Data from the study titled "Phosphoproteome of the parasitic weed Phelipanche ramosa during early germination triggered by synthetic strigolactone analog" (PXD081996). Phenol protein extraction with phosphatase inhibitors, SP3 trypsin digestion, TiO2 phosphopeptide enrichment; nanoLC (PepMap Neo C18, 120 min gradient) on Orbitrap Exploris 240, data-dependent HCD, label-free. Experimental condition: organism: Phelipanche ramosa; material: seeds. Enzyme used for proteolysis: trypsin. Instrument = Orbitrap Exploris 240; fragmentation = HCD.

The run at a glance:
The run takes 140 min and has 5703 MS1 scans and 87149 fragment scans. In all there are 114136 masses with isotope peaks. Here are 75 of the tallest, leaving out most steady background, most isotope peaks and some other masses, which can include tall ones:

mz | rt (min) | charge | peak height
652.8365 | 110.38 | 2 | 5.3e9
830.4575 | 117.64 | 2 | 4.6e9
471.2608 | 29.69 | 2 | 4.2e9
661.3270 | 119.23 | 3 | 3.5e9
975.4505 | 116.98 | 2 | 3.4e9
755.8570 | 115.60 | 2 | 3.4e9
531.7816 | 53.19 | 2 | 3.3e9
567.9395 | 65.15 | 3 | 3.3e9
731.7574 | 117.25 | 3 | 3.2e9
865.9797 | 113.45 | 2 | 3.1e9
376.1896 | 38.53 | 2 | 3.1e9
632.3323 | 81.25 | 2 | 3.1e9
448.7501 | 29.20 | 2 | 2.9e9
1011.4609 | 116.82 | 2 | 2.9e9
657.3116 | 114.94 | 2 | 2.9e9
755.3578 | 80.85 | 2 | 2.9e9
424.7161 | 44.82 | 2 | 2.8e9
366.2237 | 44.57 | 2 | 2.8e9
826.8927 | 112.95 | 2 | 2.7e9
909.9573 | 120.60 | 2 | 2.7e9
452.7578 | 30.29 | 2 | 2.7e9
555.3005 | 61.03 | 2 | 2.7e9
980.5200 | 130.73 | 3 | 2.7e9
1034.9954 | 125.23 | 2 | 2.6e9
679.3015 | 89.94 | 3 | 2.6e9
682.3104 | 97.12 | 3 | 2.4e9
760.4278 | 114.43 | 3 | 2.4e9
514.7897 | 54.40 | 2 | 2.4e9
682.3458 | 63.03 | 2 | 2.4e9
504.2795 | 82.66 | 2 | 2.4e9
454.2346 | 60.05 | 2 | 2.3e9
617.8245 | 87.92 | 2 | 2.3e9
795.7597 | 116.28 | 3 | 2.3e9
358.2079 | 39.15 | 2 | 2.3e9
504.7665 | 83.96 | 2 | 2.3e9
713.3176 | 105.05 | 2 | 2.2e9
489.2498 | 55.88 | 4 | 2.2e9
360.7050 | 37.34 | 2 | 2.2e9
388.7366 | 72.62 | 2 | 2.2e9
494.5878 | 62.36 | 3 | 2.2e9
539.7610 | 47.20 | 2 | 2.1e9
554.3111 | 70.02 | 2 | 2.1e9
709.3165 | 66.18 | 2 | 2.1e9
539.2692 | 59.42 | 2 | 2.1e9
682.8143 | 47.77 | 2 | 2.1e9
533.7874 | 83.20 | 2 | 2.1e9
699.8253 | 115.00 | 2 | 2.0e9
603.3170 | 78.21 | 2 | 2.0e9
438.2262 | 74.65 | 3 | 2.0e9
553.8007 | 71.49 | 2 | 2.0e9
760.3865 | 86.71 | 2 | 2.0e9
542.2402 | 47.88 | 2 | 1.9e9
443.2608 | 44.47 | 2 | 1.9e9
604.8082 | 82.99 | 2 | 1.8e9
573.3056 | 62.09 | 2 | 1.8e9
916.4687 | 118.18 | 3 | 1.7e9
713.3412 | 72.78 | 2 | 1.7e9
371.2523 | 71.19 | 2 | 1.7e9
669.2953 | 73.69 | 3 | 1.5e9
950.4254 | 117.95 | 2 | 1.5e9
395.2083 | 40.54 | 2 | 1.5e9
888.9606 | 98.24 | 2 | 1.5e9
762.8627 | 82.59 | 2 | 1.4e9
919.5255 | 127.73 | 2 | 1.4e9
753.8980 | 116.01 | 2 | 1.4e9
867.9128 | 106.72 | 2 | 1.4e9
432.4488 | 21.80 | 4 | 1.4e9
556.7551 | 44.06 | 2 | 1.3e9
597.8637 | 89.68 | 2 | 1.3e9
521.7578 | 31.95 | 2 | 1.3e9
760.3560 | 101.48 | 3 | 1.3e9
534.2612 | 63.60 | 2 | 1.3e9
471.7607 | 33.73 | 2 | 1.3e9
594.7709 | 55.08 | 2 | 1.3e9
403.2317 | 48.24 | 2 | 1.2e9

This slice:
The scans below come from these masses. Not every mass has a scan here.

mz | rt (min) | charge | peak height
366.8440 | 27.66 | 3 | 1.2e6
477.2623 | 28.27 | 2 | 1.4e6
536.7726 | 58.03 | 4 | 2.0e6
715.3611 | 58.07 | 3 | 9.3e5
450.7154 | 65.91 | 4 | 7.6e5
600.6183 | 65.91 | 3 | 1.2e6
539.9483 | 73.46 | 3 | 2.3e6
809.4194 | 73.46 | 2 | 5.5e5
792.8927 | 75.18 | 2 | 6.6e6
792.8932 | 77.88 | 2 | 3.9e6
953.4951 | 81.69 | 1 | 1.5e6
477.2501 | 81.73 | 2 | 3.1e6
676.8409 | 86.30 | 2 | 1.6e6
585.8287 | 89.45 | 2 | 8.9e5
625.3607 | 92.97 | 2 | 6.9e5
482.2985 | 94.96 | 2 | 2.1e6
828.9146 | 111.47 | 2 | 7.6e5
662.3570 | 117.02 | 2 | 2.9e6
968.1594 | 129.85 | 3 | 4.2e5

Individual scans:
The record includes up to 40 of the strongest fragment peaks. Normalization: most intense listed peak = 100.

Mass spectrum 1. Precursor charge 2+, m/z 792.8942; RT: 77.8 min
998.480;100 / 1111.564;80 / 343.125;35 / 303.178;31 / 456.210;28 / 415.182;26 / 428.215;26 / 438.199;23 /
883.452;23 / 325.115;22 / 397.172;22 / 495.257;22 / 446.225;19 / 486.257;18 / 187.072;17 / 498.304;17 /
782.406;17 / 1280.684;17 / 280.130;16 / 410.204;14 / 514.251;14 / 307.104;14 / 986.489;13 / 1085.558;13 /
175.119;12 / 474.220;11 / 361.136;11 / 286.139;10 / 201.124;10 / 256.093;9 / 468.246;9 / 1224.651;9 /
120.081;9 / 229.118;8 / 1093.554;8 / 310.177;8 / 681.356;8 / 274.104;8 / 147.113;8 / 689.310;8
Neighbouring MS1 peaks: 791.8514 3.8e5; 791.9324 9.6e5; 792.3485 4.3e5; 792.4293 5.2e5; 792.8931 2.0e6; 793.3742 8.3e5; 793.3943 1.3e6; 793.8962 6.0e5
Possible identities:
- EGSSIIN(deam)TTSVNAYK, probability 0.99
Annotation: y1 147.113, b2 187.072, int. SI 201.124, int. IN(deam) 229.118, b3-H2O 256.093, b3 274.104, y2 310.177, b4-H2O 343.125, b4 361.136, a5 446.225, b5-H2O 456.210, b5 474.220, y4 495.257, y6 681.356, y7 782.406, y8 883.452, y9 998.480, y10-H2O 1093.554, y10 1111.564, y11 1224.651

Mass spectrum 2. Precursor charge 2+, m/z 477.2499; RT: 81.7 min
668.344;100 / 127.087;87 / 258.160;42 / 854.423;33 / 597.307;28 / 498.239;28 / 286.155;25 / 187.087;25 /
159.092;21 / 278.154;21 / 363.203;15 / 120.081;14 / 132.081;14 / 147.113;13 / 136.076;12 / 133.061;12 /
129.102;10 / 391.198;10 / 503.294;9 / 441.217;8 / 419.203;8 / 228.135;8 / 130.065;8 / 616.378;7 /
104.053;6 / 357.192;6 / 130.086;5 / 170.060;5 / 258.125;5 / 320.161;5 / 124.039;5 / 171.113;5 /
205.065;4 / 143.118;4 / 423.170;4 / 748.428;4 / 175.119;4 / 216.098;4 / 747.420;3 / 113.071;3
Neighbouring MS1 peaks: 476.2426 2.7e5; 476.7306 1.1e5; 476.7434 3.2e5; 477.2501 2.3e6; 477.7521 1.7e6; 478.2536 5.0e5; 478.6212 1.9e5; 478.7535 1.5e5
Possible identities:
- VWAVGYMK, probability 0.99
Annotation: imm(M) 104.053, y1-H2O 129.102, y1-NH3 130.086, imm(Y) 136.076, int. AV-CO 143.118, y1 147.113, imm(W) 159.092, int. AV 171.113, int. AVG 228.135, int. WA 258.125, a2 258.160, y2 278.154, b2 286.155, int. VGY 320.161, b3 357.192, int. AVGY 391.198, y7-NH3++ 419.203, y3 441.217, y4 498.239, y5 597.307, y6 668.344, y7 854.423

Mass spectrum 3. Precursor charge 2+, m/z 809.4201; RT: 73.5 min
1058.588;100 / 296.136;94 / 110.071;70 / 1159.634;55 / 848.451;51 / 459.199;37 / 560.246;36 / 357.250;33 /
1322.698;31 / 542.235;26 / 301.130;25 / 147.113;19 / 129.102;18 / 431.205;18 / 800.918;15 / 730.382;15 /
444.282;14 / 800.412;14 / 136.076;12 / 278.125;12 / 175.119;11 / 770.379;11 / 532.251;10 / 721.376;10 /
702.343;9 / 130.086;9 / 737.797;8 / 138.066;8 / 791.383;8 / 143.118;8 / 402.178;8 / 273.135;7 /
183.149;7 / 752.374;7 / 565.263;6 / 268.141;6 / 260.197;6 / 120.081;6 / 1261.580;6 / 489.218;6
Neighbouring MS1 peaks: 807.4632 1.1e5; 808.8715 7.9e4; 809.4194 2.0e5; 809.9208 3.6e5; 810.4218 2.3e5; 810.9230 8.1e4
Possible identities:
- TGHYTPLPSGYSPLK, probability 0.99
Annotation: imm(H) 110.071, y1-H2O 129.102, y1-NH3 130.086, imm(Y) 136.076, y1 147.113, y2 260.197, a3 268.141, int. HY-CO 273.135, b3-H2O 278.125, b3 296.136, int. HY 301.130, y3 357.250, int. HYT 402.178, a4 431.205, y4 444.282, b4 459.199, a5 532.251, b5-H2O 542.235, b5 560.246, y13-H2O++ 721.376, y13++ 730.382, b7-H2O 752.374, b7 770.379, parent-H2O++ 800.412, parent-H2O++ isotope 800.918, y8 848.451, y10 1058.588, y11 1159.634, b12 1261.580, y12 1322.698

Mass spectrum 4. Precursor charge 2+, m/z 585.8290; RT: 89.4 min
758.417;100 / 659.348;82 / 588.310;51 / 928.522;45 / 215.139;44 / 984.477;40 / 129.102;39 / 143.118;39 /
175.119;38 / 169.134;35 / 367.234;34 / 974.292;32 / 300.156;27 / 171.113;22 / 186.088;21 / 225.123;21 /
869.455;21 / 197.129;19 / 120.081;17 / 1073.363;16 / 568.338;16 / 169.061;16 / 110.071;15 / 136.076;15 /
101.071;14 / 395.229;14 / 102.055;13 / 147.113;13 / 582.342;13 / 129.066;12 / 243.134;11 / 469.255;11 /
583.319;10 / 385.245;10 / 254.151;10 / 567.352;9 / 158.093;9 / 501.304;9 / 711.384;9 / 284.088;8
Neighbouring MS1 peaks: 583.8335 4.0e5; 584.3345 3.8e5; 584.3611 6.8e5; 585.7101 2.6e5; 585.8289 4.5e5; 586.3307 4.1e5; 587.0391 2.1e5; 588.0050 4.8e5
Possible identities:
- ELGIVAGLQDR, probability 0.99
Annotation: imm(Q) 101.071, a1 102.055, int. AG 129.066, int. LG-CO 143.118, y1-NH3 158.093, int. LG 171.113, y1 175.119, a2 215.139, b2-H2O 225.123, b2 243.134, b3 300.156, b4-H2O 395.229, y5 588.310, y6 659.348, y7 758.417, y9 928.522

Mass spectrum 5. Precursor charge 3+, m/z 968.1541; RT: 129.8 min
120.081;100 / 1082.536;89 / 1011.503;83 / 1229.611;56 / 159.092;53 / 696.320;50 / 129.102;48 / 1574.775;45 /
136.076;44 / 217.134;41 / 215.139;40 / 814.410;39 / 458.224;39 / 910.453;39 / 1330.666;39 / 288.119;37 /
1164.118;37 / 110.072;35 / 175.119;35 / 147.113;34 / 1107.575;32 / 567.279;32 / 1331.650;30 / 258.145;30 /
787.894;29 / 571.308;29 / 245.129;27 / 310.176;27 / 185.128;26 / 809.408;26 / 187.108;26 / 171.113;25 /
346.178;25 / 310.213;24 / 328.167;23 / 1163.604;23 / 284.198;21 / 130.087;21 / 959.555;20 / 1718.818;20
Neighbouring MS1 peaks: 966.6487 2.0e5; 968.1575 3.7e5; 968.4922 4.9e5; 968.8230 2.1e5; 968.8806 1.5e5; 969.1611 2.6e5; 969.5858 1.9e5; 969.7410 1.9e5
Possible identities:
- ATDVALGWSVALGSPFTFATTLEQEYK, probability 0.99
Annotation: imm(F) 120.081, y1-H2O 129.102, y1-NH3 130.087, imm(Y) 136.076, y1 147.113, imm(W) 159.092, int. VA 171.113, int. AL 185.128, int. SV 187.108, int. TL 215.139, int. PF-CO 217.134, int. PF 245.129, int. SVA 258.145, int. VAL 284.198, b3 288.119, y2 310.176, int. PFT-H2O 328.167, int. PFT 346.178, b5 458.224, y4 567.279, b6 571.308, y5 696.320, y13++ 787.894, y6 809.408, b8 814.410, y7 910.453, y8 1011.503, y9 1082.536, y10 1229.611, y11 1330.666, y13 1574.775, y15 1718.818

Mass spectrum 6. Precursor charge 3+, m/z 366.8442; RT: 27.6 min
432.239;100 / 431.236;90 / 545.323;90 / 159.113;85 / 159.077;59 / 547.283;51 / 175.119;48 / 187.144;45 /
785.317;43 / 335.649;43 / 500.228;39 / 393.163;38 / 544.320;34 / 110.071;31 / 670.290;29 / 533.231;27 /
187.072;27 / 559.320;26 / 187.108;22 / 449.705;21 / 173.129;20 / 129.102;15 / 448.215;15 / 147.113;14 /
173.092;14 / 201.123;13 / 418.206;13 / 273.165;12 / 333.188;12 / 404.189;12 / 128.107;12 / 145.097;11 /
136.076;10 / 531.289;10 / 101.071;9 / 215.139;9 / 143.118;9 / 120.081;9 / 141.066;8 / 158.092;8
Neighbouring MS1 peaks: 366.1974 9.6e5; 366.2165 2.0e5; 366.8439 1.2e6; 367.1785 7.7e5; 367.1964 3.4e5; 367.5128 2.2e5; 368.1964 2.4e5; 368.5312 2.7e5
Possible identities: none found

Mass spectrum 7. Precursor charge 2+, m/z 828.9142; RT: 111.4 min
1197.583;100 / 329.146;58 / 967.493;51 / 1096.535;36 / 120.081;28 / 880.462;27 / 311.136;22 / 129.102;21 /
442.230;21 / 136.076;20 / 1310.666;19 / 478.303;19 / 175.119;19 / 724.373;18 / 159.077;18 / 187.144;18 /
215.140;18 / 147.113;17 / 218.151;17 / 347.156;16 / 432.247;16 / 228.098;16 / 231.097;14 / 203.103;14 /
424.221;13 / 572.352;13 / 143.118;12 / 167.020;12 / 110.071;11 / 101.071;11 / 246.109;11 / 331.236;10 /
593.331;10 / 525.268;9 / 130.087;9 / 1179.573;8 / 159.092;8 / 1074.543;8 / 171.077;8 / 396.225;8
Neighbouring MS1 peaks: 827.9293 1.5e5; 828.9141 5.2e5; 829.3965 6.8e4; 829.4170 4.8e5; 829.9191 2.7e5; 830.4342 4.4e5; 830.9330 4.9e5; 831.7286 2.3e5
Possible identities:
- TGSTISESAVMDFIAK, probability 0.99
Annotation: imm(F) 120.081, y1-H2O 129.102, y1-NH3 130.087, y1 147.113, b2 159.077, int. TI-CO 187.144, int. TI 215.140, y2 218.151, b3-H2O 228.098, b3 246.109, b4-H2O 329.146, y3 331.236, b4 347.156, b5-H2O 442.230, y4 478.303, y5 593.331, y6 724.373, y11-H2O 1179.573, y11 1197.583, y12 1310.666

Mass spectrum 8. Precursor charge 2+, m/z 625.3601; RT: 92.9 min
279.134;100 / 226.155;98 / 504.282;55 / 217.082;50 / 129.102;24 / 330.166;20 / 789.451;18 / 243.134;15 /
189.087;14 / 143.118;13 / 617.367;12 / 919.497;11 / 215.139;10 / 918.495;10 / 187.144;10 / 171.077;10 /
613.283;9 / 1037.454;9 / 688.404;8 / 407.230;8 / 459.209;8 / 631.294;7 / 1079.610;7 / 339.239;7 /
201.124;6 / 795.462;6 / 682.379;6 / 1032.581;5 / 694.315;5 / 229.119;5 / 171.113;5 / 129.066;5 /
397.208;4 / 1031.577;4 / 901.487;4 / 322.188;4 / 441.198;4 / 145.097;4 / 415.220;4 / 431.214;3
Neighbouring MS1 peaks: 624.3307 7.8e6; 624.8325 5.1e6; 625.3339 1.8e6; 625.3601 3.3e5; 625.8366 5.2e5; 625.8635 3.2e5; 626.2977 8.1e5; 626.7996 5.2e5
Possible identities:
- AVGNLLYTVATK, probability 0.90
Annotation: y1-H2O 129.102, a2 143.118, b2 171.113, y6 682.379, y7 795.462, y10 1079.610

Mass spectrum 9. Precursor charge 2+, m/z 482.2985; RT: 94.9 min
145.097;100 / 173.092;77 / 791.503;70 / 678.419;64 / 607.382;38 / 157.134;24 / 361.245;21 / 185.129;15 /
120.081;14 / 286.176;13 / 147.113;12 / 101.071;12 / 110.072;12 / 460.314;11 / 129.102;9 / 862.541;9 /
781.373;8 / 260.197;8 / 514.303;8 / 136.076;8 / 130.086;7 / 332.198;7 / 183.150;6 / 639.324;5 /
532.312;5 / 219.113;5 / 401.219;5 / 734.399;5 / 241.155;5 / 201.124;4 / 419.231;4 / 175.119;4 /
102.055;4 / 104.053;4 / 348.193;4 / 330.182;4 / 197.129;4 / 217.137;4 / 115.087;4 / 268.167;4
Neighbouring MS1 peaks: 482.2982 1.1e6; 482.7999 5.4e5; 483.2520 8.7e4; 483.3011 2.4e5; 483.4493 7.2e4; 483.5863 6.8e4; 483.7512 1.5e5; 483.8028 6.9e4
Possible identities:
- TALAFVTLK, probability 0.99
Annotation: imm(F) 120.081, y1-H2O 129.102, y1-NH3 130.086, a2 145.097, y1 147.113, int. AL-CO 157.134, b2 173.092, int. AL 185.129, int. VT 201.124, int. AF 219.113, y2 260.197, b3-H2O 268.167, b3 286.176, int. FVT-H2O 330.182, int. LAF 332.198, int. FVT 348.193, y3 361.245, int. AFVT 419.231, y4 460.314, y5 607.382, y6 678.419, y7 791.503, y8 862.541

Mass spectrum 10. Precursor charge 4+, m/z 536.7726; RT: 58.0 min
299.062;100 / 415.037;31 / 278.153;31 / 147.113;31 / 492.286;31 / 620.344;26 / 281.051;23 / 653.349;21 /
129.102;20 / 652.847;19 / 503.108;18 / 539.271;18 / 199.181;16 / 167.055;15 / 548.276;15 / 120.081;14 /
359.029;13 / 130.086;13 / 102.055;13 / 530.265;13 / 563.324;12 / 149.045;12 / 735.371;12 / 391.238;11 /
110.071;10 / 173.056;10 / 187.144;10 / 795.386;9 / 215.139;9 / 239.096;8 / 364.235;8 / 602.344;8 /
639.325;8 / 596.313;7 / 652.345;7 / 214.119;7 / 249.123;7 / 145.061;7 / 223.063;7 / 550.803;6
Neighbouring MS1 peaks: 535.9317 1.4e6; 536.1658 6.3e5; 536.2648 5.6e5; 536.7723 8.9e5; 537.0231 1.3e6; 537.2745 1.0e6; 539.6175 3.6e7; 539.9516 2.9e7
Possible identities:
- LIHDDKGNTTISNDGATIMK, probability 0.90
Annotation: imm(H) 110.071, y1-H2O 129.102, y1-NH3 130.086, y1 147.113, a2 199.181, y2 278.153, b3 364.235, y3 391.238, y4 492.286, b10-H2O++ 539.271, b10++ 548.276, y5 563.324, y6 620.344, b12-H2O++ 639.325, y7 735.371

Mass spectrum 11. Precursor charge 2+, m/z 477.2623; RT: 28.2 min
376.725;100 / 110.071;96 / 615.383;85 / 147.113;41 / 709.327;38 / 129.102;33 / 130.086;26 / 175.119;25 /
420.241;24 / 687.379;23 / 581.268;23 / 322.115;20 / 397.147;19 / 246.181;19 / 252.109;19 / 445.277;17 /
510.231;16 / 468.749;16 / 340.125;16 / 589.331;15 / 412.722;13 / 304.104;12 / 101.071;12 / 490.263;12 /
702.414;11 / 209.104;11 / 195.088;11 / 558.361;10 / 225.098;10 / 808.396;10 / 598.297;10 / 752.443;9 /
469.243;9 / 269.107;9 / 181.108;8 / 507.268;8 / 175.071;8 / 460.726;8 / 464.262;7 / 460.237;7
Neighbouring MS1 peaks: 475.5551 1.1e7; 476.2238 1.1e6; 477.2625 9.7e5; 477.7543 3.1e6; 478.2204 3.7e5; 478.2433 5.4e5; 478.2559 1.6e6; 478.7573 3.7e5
Possible identities:
- HGGITNLNK, probability 0.98
Annotation: imm(H) 110.071, y1-H2O 129.102, y1-NH3 130.086, y1 147.113, b2 195.088, b3 252.109, parent-NH3++ 468.749, y5 589.331, y6 702.414
Likely interfering peptide: DSHGIAQVK (2+), giving y2 246.181, b3 340.125, b4 397.147, y4 445.277, b5 510.231, y5 558.361, b6 581.268, y6 615.383, b7 709.327, y7 752.443, b8 808.396

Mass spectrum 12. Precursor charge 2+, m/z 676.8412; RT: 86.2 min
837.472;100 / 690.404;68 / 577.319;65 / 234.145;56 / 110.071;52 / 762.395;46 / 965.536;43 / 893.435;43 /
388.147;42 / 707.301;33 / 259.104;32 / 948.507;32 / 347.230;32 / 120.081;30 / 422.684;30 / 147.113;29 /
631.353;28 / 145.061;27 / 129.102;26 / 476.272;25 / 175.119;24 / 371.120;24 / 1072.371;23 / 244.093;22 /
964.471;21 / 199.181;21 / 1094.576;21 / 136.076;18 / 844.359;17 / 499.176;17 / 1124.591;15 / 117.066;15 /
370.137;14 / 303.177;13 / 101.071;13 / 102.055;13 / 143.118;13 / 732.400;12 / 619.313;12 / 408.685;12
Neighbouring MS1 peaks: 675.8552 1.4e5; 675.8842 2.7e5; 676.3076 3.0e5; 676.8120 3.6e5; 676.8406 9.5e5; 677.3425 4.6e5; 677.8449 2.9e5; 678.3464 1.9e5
Possible identities: no confident match

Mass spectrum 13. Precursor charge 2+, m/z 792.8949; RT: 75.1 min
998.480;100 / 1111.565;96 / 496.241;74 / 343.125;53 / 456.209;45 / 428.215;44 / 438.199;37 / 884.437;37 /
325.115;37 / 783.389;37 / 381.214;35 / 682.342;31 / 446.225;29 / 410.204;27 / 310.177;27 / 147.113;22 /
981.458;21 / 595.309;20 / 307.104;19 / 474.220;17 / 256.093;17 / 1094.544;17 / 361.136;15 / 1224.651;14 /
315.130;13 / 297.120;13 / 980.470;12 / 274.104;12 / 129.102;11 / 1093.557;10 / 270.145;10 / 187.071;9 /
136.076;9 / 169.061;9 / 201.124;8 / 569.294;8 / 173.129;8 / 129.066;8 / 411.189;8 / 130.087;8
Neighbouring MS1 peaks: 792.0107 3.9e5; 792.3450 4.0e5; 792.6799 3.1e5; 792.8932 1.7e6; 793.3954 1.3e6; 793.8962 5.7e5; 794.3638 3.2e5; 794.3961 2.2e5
Same precursor as scan 1, but 3 min earlier. A modification may sit on another residue here, which would move the fragments between the two sites. Shared peaks include scan 1's b3, b4, b5, y1, y2, y9, y10 and y11.
Possible identities:
- EGSSIINTTSVN(deam)AYK, probability 0.99
Annotation: y1-H2O 129.102, y1-NH3 130.087, imm(Y) 136.076, y1 147.113, b2-H2O 169.061, int. SI-CO 173.129, b2 187.071, int. SI 201.124, b3-H2O 256.093, b3 274.104, y2 310.177, b4-H2O 343.125, b4 361.136, y3 381.214, a5 446.225, b5-H2O 456.209, b5 474.220, y4 496.241, b6-H2O 569.294, y5 595.309, y6 682.342, y7 783.389, y8 884.437, y9-H2O 980.470, y9-NH3 981.458, y9 998.480, y10-H2O 1093.557, y10-NH3 1094.544, y10 1111.565, y11 1224.651

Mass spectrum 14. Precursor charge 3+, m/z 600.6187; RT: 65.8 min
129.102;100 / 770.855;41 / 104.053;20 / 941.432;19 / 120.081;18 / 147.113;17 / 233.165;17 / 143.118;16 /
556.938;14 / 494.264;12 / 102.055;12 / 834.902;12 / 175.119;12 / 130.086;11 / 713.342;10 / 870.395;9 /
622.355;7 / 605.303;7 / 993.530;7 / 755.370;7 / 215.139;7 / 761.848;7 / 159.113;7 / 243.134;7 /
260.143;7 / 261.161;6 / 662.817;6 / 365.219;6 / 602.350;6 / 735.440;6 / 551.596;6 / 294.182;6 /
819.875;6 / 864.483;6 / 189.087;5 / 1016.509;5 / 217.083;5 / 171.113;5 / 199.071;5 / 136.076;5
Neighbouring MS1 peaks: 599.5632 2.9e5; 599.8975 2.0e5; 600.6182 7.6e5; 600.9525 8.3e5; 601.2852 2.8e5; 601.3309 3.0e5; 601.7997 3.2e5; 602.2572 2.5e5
Possible identities:
- MKDTDSEEELKEAFK, probability 0.99
Annotation: imm(E) 102.055, imm(M) 104.053, imm(F) 120.081, y1-H2O 129.102, y1-NH3 130.086, y1 147.113, int. DT-CO 189.087, int. DT-H2O 199.071, int. EL-CO 215.139, int. DT 217.083, int. EL 243.134, b2 260.143, y2 294.182, y3 365.219, y4 494.264, y14+++ 556.938, y10++ 605.303, y5 622.355, y11++ 662.817, y12++ 713.342, y6 735.440, y13-H2O++ 761.848, y13++ 770.855, y14++ 834.902, y7 864.483, y8 993.530

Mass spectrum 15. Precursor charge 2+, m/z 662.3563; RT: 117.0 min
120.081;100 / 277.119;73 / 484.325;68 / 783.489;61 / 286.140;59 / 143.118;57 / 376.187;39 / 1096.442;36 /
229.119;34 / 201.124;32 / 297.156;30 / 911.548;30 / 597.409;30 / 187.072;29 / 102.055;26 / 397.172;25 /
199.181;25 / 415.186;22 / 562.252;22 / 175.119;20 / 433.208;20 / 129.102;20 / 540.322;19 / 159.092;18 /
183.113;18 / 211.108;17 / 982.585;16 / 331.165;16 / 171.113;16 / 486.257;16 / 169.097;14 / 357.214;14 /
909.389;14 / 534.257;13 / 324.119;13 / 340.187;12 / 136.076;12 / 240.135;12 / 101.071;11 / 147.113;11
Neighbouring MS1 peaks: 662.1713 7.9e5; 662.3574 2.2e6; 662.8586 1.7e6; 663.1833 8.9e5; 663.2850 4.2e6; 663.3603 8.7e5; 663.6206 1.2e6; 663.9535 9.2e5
Possible identities:
- EDPAQWIPVLR, probability 0.99
Annotation: imm(Q) 101.071, a1 102.055, imm(W) 159.092, y1 175.119, int. PAQ 297.156, b3-H2O 324.119, y4 484.325, y9++ 540.322, y5 597.409, y6 783.489, y7 911.548, y8 982.585

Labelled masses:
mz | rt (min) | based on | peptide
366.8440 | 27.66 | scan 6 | unknown
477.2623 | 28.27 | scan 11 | HGGITNLNK
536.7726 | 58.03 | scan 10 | LIHDDKGNTTISNDGATIMK
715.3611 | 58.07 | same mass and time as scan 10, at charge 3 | LIHDDKGNTTISNDGATIMK
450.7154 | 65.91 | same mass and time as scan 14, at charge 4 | MKDTDSEEELKEAFK
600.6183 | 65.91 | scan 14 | MKDTDSEEELKEAFK
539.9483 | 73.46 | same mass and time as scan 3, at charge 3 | TGHYTPLPSGYSPLK
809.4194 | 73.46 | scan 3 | TGHYTPLPSGYSPLK
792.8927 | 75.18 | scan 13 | EGSSIINTTSVN(deam)AYK
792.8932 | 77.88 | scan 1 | EGSSIIN(deam)TTSVNAYK
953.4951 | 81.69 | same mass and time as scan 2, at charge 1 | VWAVGYMK
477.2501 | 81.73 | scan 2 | VWAVGYMK
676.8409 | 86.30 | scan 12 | unknown
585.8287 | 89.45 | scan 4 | ELGIVAGLQDR
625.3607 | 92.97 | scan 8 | AVGNLLYTVATK
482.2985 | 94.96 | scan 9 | TALAFVTLK
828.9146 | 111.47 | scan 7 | TGSTISESAVMDFIAK
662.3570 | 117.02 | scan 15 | EDPAQWIPVLR
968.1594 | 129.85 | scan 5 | ATDVALGWSVALGSPFTFATTLEQEYK